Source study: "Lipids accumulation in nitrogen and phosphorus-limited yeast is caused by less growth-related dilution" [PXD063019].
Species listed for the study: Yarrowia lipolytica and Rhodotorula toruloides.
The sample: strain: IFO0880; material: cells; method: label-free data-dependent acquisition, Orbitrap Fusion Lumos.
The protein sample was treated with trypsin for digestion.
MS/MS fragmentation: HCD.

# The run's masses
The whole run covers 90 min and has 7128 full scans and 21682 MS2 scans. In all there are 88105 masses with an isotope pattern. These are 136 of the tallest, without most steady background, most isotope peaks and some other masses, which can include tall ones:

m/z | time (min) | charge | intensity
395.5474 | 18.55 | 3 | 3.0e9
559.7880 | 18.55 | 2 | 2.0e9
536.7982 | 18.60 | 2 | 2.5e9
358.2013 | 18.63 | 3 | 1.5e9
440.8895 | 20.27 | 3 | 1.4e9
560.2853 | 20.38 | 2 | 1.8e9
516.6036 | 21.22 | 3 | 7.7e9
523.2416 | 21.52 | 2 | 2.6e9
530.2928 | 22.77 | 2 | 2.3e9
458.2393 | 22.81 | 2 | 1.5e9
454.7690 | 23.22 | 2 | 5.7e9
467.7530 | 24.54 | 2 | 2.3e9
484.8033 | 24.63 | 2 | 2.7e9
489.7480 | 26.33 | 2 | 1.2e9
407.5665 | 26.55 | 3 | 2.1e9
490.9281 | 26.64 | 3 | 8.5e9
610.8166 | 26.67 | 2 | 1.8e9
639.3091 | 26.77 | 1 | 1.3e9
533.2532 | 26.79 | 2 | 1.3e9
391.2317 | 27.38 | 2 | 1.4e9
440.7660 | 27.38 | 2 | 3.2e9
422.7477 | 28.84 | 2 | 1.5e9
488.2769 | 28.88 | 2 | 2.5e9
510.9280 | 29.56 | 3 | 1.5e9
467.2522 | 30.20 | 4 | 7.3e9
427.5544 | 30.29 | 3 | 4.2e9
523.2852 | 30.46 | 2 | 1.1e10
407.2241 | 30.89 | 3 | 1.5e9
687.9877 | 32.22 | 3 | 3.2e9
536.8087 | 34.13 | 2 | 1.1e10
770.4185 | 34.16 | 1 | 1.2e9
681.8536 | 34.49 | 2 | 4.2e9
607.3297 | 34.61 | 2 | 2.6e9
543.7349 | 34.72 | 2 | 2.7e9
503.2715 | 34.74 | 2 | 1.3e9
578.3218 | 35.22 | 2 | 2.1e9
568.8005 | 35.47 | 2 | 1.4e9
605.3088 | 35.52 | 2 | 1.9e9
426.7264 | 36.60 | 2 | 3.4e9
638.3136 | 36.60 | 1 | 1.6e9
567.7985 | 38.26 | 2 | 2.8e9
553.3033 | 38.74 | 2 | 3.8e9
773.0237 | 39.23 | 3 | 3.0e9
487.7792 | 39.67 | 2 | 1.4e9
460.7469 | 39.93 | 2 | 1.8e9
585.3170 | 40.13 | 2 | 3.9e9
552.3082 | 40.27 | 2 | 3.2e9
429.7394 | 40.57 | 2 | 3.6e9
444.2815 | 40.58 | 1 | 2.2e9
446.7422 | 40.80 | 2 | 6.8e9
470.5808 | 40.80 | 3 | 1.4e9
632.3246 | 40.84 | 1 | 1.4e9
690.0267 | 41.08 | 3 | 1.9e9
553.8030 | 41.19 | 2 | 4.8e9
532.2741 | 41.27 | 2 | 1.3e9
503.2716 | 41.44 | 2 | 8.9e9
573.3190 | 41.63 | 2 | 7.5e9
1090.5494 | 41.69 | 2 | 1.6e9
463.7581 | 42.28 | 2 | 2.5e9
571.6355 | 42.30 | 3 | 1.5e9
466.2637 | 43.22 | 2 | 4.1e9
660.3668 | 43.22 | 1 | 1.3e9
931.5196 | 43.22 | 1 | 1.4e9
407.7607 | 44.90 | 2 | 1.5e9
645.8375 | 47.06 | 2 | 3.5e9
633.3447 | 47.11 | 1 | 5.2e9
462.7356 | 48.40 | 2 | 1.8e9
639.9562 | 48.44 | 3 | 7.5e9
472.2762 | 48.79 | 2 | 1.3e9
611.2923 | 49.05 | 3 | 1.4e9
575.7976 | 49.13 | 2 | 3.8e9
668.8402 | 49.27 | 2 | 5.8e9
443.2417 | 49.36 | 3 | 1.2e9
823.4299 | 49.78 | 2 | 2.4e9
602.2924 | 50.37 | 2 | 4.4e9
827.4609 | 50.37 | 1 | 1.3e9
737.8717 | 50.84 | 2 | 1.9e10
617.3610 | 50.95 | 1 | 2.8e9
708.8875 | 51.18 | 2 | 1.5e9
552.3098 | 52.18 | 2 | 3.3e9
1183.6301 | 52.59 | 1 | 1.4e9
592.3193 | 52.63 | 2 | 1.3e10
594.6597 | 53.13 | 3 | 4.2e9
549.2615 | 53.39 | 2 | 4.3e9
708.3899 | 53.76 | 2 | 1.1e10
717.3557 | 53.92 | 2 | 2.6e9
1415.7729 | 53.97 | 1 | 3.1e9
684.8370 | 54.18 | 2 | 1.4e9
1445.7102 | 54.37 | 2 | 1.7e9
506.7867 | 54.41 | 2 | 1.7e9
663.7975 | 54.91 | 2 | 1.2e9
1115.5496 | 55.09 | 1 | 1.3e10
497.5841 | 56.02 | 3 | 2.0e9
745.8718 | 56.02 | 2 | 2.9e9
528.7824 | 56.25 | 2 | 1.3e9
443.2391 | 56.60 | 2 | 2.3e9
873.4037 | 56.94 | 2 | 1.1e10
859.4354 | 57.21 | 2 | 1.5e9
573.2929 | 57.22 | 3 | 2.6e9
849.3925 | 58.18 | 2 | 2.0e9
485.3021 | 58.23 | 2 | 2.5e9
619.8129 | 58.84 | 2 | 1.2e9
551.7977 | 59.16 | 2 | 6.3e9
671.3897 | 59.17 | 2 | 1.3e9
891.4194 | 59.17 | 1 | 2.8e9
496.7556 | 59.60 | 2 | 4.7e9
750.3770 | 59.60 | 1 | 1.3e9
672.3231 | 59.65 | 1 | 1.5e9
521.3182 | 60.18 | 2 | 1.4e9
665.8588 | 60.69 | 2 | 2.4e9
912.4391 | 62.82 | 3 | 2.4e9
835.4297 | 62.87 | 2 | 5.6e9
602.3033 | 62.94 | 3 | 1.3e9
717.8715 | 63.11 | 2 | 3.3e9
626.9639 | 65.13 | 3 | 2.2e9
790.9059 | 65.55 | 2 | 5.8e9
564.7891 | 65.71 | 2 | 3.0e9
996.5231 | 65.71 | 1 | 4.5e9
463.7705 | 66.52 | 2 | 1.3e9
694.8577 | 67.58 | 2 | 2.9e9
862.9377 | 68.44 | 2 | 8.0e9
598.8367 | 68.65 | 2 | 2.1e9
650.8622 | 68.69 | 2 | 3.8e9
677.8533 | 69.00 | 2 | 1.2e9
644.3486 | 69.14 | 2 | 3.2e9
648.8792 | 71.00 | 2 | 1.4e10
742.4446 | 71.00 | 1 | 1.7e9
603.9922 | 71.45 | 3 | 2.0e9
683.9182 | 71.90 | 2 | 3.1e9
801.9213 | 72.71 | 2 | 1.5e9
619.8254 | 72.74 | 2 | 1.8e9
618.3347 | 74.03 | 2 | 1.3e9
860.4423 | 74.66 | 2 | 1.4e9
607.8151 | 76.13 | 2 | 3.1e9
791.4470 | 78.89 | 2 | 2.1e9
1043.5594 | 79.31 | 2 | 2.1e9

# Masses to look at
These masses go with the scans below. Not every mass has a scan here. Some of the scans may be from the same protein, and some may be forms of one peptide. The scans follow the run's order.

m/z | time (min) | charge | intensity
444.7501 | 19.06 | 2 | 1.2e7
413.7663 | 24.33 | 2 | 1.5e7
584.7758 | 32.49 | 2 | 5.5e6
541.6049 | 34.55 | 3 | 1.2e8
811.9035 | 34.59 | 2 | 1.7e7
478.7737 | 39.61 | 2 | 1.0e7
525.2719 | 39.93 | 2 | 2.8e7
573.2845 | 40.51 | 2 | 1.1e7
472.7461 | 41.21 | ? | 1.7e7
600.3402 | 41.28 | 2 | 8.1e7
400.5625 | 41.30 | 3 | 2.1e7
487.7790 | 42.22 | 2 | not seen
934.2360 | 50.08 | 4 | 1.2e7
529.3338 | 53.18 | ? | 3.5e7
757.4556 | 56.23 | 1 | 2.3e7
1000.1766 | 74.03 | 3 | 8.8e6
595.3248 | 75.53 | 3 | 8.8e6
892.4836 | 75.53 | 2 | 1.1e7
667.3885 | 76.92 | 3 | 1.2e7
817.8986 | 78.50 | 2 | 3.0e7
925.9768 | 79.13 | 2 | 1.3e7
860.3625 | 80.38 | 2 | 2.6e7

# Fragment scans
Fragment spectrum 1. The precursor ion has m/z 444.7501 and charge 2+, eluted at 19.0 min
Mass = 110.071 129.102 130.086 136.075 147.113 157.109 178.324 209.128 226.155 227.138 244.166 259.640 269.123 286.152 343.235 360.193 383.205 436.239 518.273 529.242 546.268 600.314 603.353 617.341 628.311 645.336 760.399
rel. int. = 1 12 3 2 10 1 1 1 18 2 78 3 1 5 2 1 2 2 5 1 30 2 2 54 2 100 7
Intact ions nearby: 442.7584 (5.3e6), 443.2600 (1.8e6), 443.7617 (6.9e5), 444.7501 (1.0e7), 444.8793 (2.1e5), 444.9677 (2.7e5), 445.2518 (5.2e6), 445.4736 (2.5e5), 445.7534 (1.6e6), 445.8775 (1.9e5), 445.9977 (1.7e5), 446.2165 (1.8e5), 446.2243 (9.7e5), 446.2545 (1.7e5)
Ion assignments: 147.113 is y1, 244.166 is y2, 343.235 is y3, 603.353 is y5, 286.152 is b2, 383.205 is b3, 546.268 is b4, 645.336 is b5, 129.102 is y1-H2O, 130.086 is y1-NH3, 226.155 is y2-H2O, 227.138 is y2-NH3, 269.123 is b2-NH3, 529.242 is b4-NH3, 628.311 is b5-NH3, 518.273 is a4, 617.341 is a5, 436.239 is precursor-NH3^2, 360.193 is internal PYV, 136.075 is imm(Y)
Putative IDs:
  REPYVPK (prob. 99%)
From: BY PROTMAP: gi|472585968|gb|EMS23510.1| mitochondrial small subunit ribosomal protein S28 [Rhodosporidium toruloides NP11] gi|647395634|emb|CDR37213.1| RHTO0S02e12090g1_1 [Rhodosporidium toruloides] (FGENESH: predicted gene_5.165, A0A0K3CAI3)

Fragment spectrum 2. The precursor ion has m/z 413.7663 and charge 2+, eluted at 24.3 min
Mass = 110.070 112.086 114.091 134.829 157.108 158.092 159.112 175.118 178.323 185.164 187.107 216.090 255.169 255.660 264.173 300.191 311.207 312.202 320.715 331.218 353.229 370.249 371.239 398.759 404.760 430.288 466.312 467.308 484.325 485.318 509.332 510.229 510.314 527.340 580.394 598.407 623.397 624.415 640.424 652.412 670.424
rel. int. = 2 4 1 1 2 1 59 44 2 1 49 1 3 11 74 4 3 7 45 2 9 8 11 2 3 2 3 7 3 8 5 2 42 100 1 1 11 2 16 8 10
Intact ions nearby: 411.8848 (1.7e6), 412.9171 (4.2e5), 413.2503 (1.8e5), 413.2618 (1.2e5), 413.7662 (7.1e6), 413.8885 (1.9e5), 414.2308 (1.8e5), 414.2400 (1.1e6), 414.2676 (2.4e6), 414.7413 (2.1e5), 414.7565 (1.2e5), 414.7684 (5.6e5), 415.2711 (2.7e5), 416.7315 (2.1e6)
Ion assignments: -
Putative IDs: no confident match

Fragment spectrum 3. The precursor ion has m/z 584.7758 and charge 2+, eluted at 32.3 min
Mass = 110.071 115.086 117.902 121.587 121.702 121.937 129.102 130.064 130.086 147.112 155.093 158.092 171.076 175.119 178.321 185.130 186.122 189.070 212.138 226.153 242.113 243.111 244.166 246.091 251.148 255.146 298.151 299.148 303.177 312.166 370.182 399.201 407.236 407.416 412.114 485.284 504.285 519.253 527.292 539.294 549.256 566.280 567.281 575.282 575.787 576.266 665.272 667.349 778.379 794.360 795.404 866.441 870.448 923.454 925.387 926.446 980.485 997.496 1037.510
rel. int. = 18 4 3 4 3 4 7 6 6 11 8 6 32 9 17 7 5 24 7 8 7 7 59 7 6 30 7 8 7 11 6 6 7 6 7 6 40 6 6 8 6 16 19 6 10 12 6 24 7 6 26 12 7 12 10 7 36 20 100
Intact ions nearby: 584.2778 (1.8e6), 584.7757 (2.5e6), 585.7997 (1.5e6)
Ion assignments: 147.112 is y1, 244.166 is y2, 407.236 is y3, 504.285 is y4, 667.349 is y5, 795.404 is y6, 866.441 is y7, 923.454 is y8, 980.485 is y9, 1037.510 is y10, 519.253 is y10^2, 189.070 is b2, 246.091 is b3, 665.272 is b7, 925.387 is b9, 129.102 is y1-H2O, 130.086 is y1-NH3, 226.153 is y2-H2O, 778.379 is y6-NH3, 576.266 is precursor-NH3^2, 243.111 is internal GGGA
Putative IDs:
  MGGGAQYPYPK (prob. 99%)
From: Uncharacterized protein (FGENESH: predicted gene_2.183, A0A0K3C8G4)

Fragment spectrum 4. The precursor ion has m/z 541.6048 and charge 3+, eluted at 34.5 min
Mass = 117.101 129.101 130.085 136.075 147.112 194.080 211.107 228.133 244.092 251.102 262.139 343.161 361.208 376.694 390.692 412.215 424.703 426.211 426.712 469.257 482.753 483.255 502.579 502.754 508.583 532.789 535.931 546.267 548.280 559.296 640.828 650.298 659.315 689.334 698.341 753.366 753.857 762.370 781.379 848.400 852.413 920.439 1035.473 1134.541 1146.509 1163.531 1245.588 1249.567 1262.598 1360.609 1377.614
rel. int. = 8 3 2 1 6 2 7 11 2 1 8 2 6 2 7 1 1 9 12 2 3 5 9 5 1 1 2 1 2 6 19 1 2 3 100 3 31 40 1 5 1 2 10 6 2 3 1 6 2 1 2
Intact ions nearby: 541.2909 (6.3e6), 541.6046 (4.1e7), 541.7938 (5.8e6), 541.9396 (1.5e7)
Ion assignments: 147.112 is y1, 262.139 is y2, 361.208 is y3, 650.298 is y6, 848.400 is y8, 424.703 is y8^2, 502.754 is y9^2, 559.296 is y10^2, 640.828 is y11^2, 698.341 is y12^2, 762.370 is y13^2, 508.583 is y13^3, 228.133 is b2, 343.161 is b3, 1262.598 is b11, 129.101 is y1-H2O, 130.085 is y1-NH3, 689.334 is y12-H2O^2, 753.366 is y13-H2O^2, 753.857 is y13-NH3^2, 211.107 is b2-NH3, 535.931 is precursor-NH3^3, 244.092 is internal QD, 548.280 is internal DYLR, 136.075 is imm(Y)
Putative IDs:
  VQDYLRPTSSDVDK (prob. 99%)
From: Ankyrin repeat-containing domain protein (AAT19DRAFT_9054, A0A2T0AJ16)

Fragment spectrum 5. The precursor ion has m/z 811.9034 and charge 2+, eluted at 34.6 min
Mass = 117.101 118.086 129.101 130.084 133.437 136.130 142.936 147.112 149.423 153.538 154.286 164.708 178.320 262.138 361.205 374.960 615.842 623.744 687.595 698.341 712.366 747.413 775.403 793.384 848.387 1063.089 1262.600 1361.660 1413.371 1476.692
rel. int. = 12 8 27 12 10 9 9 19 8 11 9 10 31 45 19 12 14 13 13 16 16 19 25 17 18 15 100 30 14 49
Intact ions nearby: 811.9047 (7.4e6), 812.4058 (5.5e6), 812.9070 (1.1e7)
Same neutral mass as scan 4, at another charge and at about the same time. The peaks in common include that scan's b11, y1, y2, y3, y8 and y12^2.
Ion assignments: 147.112 is y1, 262.138 is y2, 361.205 is y3, 848.387 is y8, 698.341 is y12^2, 775.403 is b6, 1262.600 is b11, 1361.660 is b12, 1476.692 is b13, 129.101 is y1-H2O, 130.084 is y1-NH3, 747.413 is a6
Putative IDs:
  VQDYLRPTSSDVDK (prob. 90%)
From: Ankyrin repeat-containing domain protein (AAT19DRAFT_9054, A0A2T0AJ16)

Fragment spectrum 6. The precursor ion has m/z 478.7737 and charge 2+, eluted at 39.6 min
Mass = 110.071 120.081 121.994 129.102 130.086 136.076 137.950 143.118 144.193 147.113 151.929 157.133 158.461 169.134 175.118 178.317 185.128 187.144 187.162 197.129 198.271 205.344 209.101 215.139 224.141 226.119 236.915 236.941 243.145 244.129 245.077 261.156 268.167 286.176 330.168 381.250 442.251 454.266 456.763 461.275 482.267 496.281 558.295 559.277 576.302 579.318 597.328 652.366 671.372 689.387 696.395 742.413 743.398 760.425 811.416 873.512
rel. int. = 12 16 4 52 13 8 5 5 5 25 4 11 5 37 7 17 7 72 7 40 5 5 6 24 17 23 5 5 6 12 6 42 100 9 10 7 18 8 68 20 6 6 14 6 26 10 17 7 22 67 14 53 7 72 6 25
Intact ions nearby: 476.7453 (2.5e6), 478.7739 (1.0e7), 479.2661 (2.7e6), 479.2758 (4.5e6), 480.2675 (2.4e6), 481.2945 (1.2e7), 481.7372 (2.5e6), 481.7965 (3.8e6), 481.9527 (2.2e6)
Ion assignments: 147.113 is y1, 261.156 is y2, 461.275 is y4, 576.302 is y5, 689.387 is y6, 760.425 is y7, 873.512 is y8, 197.129 is b2, 268.167 is b3, 381.250 is b4, 496.281 is b5, 597.328 is b6, 696.395 is b7, 129.102 is y1-H2O, 130.086 is y1-NH3, 243.145 is y2-H2O, 244.129 is y2-NH3, 558.295 is y5-H2O, 559.277 is y5-NH3, 671.372 is y6-H2O, 742.413 is y7-H2O, 743.398 is y7-NH3, 579.318 is b6-H2O, 169.134 is a2, 157.133 is internal LA-CO, 185.128 is internal LA, 330.168 is internal LDT
Putative IDs:
  T[-18.0106]LALDTVNK (prob. 90%)
From: Transketolase (AAT19DRAFT_15631, A0A2T0A7S1)

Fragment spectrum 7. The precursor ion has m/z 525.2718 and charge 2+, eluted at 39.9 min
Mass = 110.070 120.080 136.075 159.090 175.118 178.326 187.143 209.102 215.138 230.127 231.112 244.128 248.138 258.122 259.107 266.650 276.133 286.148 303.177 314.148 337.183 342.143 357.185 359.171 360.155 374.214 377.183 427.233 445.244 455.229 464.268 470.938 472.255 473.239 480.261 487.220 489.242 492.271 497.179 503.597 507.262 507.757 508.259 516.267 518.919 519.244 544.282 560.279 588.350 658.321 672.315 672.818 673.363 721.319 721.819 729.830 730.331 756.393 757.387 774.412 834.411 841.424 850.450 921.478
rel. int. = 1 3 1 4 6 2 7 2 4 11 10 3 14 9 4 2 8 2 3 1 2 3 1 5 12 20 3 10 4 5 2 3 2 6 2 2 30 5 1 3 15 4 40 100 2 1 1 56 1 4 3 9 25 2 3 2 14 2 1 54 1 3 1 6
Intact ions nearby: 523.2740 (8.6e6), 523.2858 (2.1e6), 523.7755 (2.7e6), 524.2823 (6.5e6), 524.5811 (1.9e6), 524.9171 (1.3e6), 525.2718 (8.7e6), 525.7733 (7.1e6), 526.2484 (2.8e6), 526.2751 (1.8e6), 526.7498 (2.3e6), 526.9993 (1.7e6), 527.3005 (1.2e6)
Ion assignments: 175.118 is y1, 303.177 is y2, 374.214 is y3, 489.242 is y4, 560.279 is y5, 673.363 is y6, 337.183 is y6^2, 774.412 is y7, 921.478 is y8, 276.133 is b2, 377.183 is b3, 286.148 is y2-NH3, 357.185 is y3-NH3, 756.393 is y7-H2O, 757.387 is y7-NH3, 258.122 is b2-H2O, 259.107 is b2-NH3, 359.171 is b3-H2O, 360.155 is b3-NH3, 472.255 is b4-H2O, 473.239 is b4-NH3, 544.282 is b5-NH3, 658.321 is b6-H2O, 730.331 is b7-NH3, 248.138 is a2, 516.267 is precursor-H2O^2, 187.143 is internal TL-CO, 215.138 is internal TL, 120.080 is imm(F)
Putative IDs:
  QFTLADAQR (prob. 99%)
From: FAD synthase (FGENESH: predicted gene_17.5, A0A0K3CVG3)

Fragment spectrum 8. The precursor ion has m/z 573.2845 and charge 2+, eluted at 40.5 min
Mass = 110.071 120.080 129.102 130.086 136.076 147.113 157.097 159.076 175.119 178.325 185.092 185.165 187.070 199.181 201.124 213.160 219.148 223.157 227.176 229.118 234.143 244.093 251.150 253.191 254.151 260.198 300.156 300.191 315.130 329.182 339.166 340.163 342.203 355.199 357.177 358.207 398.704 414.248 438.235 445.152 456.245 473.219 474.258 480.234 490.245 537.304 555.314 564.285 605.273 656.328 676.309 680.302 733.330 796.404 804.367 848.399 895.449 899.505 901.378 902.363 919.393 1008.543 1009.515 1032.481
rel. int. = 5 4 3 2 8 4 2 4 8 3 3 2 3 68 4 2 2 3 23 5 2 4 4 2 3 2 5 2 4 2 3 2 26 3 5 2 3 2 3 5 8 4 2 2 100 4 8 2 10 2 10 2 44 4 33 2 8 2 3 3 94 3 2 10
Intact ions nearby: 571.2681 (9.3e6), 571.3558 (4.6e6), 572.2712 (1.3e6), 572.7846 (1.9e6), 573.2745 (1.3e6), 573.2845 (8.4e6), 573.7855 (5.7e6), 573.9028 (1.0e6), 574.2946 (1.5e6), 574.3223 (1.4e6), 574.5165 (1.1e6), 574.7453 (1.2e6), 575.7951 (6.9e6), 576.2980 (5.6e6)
Ion assignments: 175.119 is y1, 490.245 is y4, 605.273 is y5, 676.309 is y6, 733.330 is y7, 804.367 is y8, 919.393 is y9, 1032.481 is y10, 227.176 is b2, 342.203 is b3, 656.328 is b7, 473.219 is y4-NH3, 901.378 is y9-H2O, 902.363 is y9-NH3, 199.181 is a2, 564.285 is precursor-H2O^2, 157.097 is internal PS-CO, 159.076 is internal DA-CO, 185.092 is internal PS, 187.070 is internal DA, 201.124 is internal LD-CO, 229.118 is internal LD, 244.093 is internal DAG, 300.156 is internal LDA, 315.130 is internal DAGA, 357.177 is internal LDAG
Putative IDs:
  LLDAGADPSMR (prob. 99%)
From: Ankyrin repeat-containing domain protein (AAT19DRAFT_9054, A0A2T0AJ16)

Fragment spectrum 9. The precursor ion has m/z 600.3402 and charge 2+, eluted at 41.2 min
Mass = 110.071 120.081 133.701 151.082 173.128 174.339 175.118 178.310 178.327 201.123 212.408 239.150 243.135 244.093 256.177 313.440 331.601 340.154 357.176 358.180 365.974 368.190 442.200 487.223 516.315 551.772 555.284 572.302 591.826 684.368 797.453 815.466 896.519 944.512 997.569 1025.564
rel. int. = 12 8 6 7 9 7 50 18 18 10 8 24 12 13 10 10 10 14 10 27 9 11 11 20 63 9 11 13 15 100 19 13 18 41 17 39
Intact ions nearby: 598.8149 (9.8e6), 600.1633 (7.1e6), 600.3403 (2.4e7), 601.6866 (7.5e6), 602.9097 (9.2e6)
Ion assignments: 175.118 is y1, 516.315 is y4, 815.466 is y7, 944.512 is y8, 256.177 is b2, 684.368 is b6, 797.453 is b7, 896.519 is b8, 1025.564 is b9, 239.150 is b2-NH3, 368.190 is b3-NH3, 997.569 is a9, 591.826 is precursor-NH3^2
Putative IDs:
  VREALDIVER (prob. 95%)
From: FAD synthase (FGENESH: predicted gene_17.5, A0A0K3CVG3)

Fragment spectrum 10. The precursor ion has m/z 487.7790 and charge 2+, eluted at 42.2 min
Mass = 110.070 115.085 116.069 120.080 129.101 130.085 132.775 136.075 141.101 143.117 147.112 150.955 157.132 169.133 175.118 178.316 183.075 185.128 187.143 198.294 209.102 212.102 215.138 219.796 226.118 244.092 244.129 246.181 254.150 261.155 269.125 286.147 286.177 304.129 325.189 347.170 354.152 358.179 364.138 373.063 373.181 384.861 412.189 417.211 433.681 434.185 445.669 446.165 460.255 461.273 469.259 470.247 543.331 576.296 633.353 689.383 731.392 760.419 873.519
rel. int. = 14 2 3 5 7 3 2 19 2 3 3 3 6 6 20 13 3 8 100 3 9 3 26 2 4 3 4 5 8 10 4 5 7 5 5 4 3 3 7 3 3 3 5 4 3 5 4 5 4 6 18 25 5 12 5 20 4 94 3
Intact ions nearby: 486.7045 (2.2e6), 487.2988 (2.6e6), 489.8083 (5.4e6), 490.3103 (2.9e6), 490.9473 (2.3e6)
Relative to scan 6, the neutral mass is about 18.01 Da heavier. Shared peaks include that scan's y1, y2, y4, y5, y6, y7 and y8. Moved by the same mass: that scan's b2 to 215.138, b3 to 286.177.
Ion assignments: 147.112 is y1, 261.155 is y2, 461.273 is y4, 576.296 is y5, 689.383 is y6, 760.419 is y7, 873.519 is y8, 215.138 is b2, 286.177 is b3, 129.101 is y1-H2O, 130.085 is y1-NH3, 244.129 is y2-NH3, 187.143 is a2, 157.132 is internal LA-CO, 185.128 is internal LA
Putative IDs:
  TLALDTVNK (prob. 99%)
From: Transketolase (AAT19DRAFT_15631, A0A2T0A7S1)

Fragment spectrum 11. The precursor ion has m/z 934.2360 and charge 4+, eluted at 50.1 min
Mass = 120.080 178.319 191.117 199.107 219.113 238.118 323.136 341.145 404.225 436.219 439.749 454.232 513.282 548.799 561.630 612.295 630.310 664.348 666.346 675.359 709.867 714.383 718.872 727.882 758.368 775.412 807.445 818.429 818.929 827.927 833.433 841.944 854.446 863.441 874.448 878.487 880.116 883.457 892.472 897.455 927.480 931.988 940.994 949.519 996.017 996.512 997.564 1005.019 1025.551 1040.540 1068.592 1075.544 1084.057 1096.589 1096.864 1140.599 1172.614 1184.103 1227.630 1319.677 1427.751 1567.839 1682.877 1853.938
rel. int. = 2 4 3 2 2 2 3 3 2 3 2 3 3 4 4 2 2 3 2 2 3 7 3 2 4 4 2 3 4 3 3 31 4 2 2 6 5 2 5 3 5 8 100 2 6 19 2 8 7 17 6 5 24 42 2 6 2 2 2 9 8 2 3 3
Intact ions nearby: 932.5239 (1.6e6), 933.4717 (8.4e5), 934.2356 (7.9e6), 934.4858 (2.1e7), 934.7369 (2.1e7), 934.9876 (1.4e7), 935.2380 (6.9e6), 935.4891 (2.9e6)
Ion assignments: 1427.751 is y13, 714.383 is y13^2, 1682.877 is y16, 841.944 is y16^2, 561.630 is y16^3, 892.472 is y17^2, 940.994 is y18^2, 1005.019 is y19^2, 1040.540 is y20^2, 1084.057 is y21^2, 1140.599 is y22^2, 1184.103 is y23^2, 1227.630 is y24^2, 1319.677 is y26^2, 880.116 is y26^3, 1172.614 is y35^3, 219.113 is b2, 1025.551 is b10, 513.282 is b10^2, 1096.589 is b11, 548.799 is b11^2, 727.882 is b15^2, 1567.839 is b16, 827.927 is b17^2, 863.441 is b18^2, 1853.938 is b19, 927.480 is b19^2, 833.433 is y16-NH3^2, 883.457 is y17-H2O^2, 931.988 is y18-H2O^2, 996.017 is y19-H2O^2, 996.512 is y19-NH3^2, 1075.544 is y21-NH3^2, 675.359 is b14-H2O^2, 718.872 is b15-H2O^2, 775.412 is b16-H2O^2, 818.929 is b17-H2O^2, 854.446 is b18-H2O^2, 191.117 is a2, 1068.592 is a11, 199.107 is internal PT, 454.232 is internal PTPSA, 120.080 is imm(F)
Putative IDs:
  FAPIRPSNAAAPSSSLSAQPTPSAPSSSNINRQPSLK (prob. 90%)
From: Aurora kinase (FGENESH: predicted gene_11.127, A0A0K3CMU6)

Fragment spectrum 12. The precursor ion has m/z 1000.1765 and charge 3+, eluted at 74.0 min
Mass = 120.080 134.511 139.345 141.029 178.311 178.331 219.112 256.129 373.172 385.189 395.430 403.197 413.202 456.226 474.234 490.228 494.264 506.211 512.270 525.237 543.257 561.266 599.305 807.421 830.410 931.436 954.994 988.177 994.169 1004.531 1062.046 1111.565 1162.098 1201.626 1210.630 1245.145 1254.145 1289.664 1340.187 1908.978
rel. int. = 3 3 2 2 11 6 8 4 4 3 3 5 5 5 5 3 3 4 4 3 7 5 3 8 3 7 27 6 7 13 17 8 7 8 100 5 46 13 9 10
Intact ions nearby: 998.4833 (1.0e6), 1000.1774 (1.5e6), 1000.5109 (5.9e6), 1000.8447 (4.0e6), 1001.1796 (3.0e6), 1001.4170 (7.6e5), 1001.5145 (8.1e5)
Ion assignments: 506.211 is y4, 931.436 is y8, 1908.978 is y17, 954.994 is y17^2, 1004.531 is y18^2, 1062.046 is y19^2, 1162.098 is y21^2, 1210.630 is y22^2, 1254.145 is y23^2, 1289.664 is y24^2, 1340.187 is y25^2, 219.112 is b2, 373.172 is y3-H2O, 1201.626 is y22-H2O^2, 1245.145 is y23-H2O^2, 403.197 is b4-H2O, 474.234 is b5-H2O, 561.266 is b6-H2O, 994.169 is precursor-H2O^3, 256.129 is internal ASP, 413.202 is internal PTVD, 512.270 is internal PTVDV, 120.080 is imm(F)
Putative IDs:
  FATTASPTVDVPMAVINRPVPSQLDEDK (prob. 90%)
From: Sulfiredoxin (FGENESH: predicted gene_5.320, A0A0K3CAY9)

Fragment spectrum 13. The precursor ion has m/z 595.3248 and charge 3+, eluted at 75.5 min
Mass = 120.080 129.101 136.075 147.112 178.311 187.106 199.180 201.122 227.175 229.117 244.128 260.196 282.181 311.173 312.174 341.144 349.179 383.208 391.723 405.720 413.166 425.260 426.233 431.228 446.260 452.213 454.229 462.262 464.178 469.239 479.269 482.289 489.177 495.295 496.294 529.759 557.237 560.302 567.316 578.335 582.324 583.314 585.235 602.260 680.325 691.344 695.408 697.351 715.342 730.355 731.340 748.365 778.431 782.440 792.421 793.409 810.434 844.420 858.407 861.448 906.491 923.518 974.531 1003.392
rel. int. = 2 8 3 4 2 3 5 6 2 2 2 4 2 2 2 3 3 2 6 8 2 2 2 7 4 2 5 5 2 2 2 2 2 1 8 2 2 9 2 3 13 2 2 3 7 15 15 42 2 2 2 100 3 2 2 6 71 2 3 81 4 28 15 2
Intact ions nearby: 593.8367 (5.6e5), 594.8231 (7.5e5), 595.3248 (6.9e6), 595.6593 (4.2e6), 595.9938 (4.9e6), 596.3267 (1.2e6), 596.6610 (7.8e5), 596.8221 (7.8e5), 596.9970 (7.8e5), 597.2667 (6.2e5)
Ion assignments: 147.112 is y1, 260.196 is y2, 446.260 is y4, 560.302 is y5, 691.344 is y6, 748.365 is y7, 861.448 is y8, 431.228 is y8^2, 974.531 is y9, 778.431 is y14^2, 229.117 is b2, 697.351 is b6, 349.179 is b6^2, 810.434 is b7, 405.720 is b7^2, 923.518 is b8, 462.262 is b8^2, 129.101 is y1-H2O, 730.355 is y7-H2O, 731.340 is y7-NH3, 844.420 is y8-NH3, 680.325 is b6-NH3, 792.421 is b7-H2O, 793.409 is b7-NH3, 906.491 is b8-NH3, 201.122 is a2, 782.440 is a7, 199.180 is internal IL-CO, 227.175 is internal IL, 341.144 is internal PEN, 454.229 is internal PENI, 469.239 is internal KPEN, 567.316 is internal PENIL
Putative IDs:
  DIKPENILIGMNGELK (prob. 99%)
From: Aurora kinase (FGENESH: predicted gene_11.127, A0A0K3CMU6)

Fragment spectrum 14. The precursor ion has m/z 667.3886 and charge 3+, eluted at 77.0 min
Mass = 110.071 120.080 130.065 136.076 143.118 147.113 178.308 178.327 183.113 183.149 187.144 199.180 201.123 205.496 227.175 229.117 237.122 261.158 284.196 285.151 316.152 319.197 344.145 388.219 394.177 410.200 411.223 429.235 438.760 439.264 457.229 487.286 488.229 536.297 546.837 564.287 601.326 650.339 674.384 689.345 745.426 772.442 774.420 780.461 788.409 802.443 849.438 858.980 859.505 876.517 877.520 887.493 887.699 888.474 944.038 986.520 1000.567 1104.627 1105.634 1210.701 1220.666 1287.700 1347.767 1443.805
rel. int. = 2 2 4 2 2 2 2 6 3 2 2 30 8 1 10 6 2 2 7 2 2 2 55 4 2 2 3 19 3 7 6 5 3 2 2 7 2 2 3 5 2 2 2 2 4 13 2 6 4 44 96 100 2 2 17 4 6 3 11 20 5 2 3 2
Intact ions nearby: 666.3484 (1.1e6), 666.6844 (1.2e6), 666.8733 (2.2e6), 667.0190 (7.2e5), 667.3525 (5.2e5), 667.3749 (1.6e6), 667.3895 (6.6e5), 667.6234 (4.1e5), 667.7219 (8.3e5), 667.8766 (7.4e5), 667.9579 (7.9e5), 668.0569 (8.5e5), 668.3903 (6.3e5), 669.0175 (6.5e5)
Ion assignments: 147.113 is y1, 388.219 is y4, 487.286 is y5, 689.345 is y7, 788.409 is y8, 1000.567 is y10, 1210.701 is y12, 1347.767 is y13, 674.384 is y13^2, 745.426 is y15^2, 802.443 is y16^2, 858.980 is y17^2, 944.038 is y19^2, 227.175 is b2, 284.196 is b3, 772.442 is b8-H2O, 199.180 is a2, 110.071 is imm(H)
Putative IDs:
  LLGLNAAHPLIVVSDVGPSK (prob. 99%)
From: BY PROTMAP: gi|472582361|gb|EMS20053.1| CCCH zinc finger DNA binding protein [Rhodosporidium toruloides NP11] gi|647400265|emb|CDR45576.1| RHTO0S11e02146g1_1 [Rhodosporidium toruloides] (FGENESH: predicted gene_3.77, A0A0K3CB51)

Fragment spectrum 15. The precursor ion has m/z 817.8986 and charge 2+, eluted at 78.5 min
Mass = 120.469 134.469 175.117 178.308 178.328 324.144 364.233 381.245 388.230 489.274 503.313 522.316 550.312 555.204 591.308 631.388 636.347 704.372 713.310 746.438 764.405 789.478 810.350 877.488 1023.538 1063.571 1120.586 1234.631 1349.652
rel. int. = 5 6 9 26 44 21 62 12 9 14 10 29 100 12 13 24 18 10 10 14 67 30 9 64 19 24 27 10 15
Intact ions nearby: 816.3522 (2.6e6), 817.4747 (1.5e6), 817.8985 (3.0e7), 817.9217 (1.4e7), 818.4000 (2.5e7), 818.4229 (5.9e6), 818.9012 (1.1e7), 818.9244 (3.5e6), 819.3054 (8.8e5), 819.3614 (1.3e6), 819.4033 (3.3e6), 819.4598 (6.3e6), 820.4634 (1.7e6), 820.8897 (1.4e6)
Ion assignments: 175.117 is y1, 388.230 is y3, 489.274 is y4, 636.347 is y5, 764.405 is y6, 877.488 is y7, 1063.571 is y8, 1120.586 is y9, 1234.631 is y10, 1349.652 is y11, 555.204 is b6-NH3
Putative IDs:
  DAVDNGWIQFTNVR (prob. 85%)
  DGIDNGWIQFTNVR (prob. 5%)
The fragments do not clearly separate these candidates.

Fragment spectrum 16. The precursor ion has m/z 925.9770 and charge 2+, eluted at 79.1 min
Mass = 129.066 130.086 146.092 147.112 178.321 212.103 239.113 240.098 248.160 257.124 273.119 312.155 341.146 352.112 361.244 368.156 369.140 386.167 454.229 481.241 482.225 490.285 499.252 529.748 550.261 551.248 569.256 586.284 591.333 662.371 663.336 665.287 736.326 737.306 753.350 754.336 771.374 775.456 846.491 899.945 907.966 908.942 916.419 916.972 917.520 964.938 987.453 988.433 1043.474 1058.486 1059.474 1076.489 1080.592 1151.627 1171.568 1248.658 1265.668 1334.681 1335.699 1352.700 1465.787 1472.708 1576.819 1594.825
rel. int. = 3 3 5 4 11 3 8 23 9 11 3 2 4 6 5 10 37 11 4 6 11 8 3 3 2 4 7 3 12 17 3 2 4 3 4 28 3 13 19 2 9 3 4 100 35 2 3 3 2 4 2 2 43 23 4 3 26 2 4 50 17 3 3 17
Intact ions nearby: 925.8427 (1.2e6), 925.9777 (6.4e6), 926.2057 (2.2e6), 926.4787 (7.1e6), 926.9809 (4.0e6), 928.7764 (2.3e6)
Ion assignments: 147.112 is y1, 248.160 is y2, 361.244 is y3, 490.285 is y4, 591.333 is y5, 662.371 is y6, 775.456 is y7, 846.491 is y8, 917.520 is y9, 1080.592 is y10, 1151.627 is y11, 1265.668 is y12, 1352.700 is y13, 1465.787 is y14, 1594.825 is y15, 257.124 is b2, 386.167 is b3, 499.252 is b4, 586.284 is b5, 1076.489 is b10, 130.086 is y1-NH3, 1248.658 is y12-NH3, 1334.681 is y13-H2O, 1576.819 is y15-H2O, 239.113 is b2-H2O, 240.098 is b2-NH3, 368.156 is b3-H2O, 369.140 is b3-NH3, 481.241 is b4-H2O, 482.225 is b4-NH3, 569.256 is b5-NH3, 753.350 is b7-H2O, 754.336 is b7-NH3, 916.419 is b8-H2O, 987.453 is b9-H2O, 988.433 is b9-NH3, 1058.486 is b10-H2O, 1059.474 is b10-NH3, 1171.568 is b11-H2O, 1472.708 is b14-H2O, 916.972 is precursor-H2O^2, 273.119 is internal SNA
Putative IDs:
  QQELSNAYAALATELTK (prob. 99%)
From: Protein kinase domain-containing protein (AAT19DRAFT_10796, A0A2S9ZXY8)

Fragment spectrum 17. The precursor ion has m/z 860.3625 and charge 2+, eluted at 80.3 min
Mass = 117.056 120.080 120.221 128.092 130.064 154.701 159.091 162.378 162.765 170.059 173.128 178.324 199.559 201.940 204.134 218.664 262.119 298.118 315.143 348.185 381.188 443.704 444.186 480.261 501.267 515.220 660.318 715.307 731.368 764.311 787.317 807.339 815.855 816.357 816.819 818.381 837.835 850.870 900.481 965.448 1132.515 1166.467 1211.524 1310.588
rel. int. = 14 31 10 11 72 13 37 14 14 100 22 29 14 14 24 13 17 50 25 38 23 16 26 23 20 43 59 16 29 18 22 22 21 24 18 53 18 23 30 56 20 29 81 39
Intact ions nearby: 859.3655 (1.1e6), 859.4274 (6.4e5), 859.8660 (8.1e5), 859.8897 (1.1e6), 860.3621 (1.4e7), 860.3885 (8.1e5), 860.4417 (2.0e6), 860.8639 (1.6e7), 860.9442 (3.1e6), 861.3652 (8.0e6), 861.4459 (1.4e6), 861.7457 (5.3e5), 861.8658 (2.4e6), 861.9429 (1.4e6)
Ion assignments: -
Putative IDs: no peptide assigned

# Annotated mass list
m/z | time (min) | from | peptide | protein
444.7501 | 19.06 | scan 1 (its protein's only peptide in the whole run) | REPYVPK | BY PROTMAP: gi|472585968|gb|EMS23510.1| mitochondrial small subunit ribosomal protein S28 [Rhodosporidium toruloides NP11] gi|647395634|emb|CDR37213.1| RHTO0S02e12090g1_1 [Rhodosporidium toruloides] (A0A0K3CAI3) (rests on one peptide)
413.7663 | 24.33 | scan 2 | not assigned | -
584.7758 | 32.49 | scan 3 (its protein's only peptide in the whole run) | MGGGAQYPYPK | Uncharacterized protein (A0A0K3C8G4) (rests on one peptide)
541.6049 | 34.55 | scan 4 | VQDYLRPTSSDVDK | Ankyrin repeat-containing domain protein (A0A2T0AJ16)
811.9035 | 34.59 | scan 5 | VQDYLRPTSSDVDK | Ankyrin repeat-containing domain protein (A0A2T0AJ16)
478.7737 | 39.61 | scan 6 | T[-18.0106]LALDTVNK | Transketolase (A0A2T0A7S1)
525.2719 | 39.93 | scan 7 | QFTLADAQR | FAD synthase (A0A0K3CVG3)
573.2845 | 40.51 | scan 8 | LLDAGADPSMR | Ankyrin repeat-containing domain protein (A0A2T0AJ16)
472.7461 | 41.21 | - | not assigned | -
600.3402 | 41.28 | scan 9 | VREALDIVER | FAD synthase (A0A0K3CVG3)
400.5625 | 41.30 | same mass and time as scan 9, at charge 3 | VREALDIVER | FAD synthase (A0A0K3CVG3)
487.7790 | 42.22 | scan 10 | TLALDTVNK | Transketolase (A0A2T0A7S1)
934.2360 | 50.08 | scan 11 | FAPIRPSNAAAPSSSLSAQPTPSAPSSSNINRQPSLK | Aurora kinase (A0A0K3CMU6)
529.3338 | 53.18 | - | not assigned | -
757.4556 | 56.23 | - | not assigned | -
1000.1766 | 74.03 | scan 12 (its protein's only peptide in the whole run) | FATTASPTVDVPMAVINRPVPSQLDEDK | Sulfiredoxin (A0A0K3CAY9) (rests on one peptide)
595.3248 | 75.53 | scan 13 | DIKPENILIGMNGELK | Aurora kinase (A0A0K3CMU6)
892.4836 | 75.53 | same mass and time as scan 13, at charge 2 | DIKPENILIGMNGELK | Aurora kinase (A0A0K3CMU6)
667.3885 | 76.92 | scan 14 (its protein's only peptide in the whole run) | LLGLNAAHPLIVVSDVGPSK | BY PROTMAP: gi|472582361|gb|EMS20053.1| CCCH zinc finger DNA binding protein [Rhodosporidium toruloides NP11] gi|647400265|emb|CDR45576.1| RHTO0S11e02146g1_1 [Rhodosporidium toruloides] (A0A0K3CB51) (rests on one peptide)
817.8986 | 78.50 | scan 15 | DAVDNGWIQFTNVR | -
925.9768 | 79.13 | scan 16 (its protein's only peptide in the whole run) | QQELSNAYAALATELTK | Protein kinase domain-containing protein (A0A2S9ZXY8) (rests on one peptide)
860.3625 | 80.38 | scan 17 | not assigned | -

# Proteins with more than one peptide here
- Scans 4, 5 and 8: 2 peptides of Ankyrin repeat-containing domain protein (AAT19DRAFT_9054, A0A2T0AJ16). These scans cover residues 97-107 and 114-127 of its 166 residues.
- Scans 7 and 9: 2 peptides of FAD synthase (FGENESH: predicted gene_17.5, A0A0K3CVG3). These scans cover residues 19-27 and 42-51 of its 340 residues.
- Scans 11 and 13: 2 peptides of Aurora kinase (FGENESH: predicted gene_11.127, A0A0K3CMU6). These scans cover residues 44-80 and 352-367 of its 504 residues.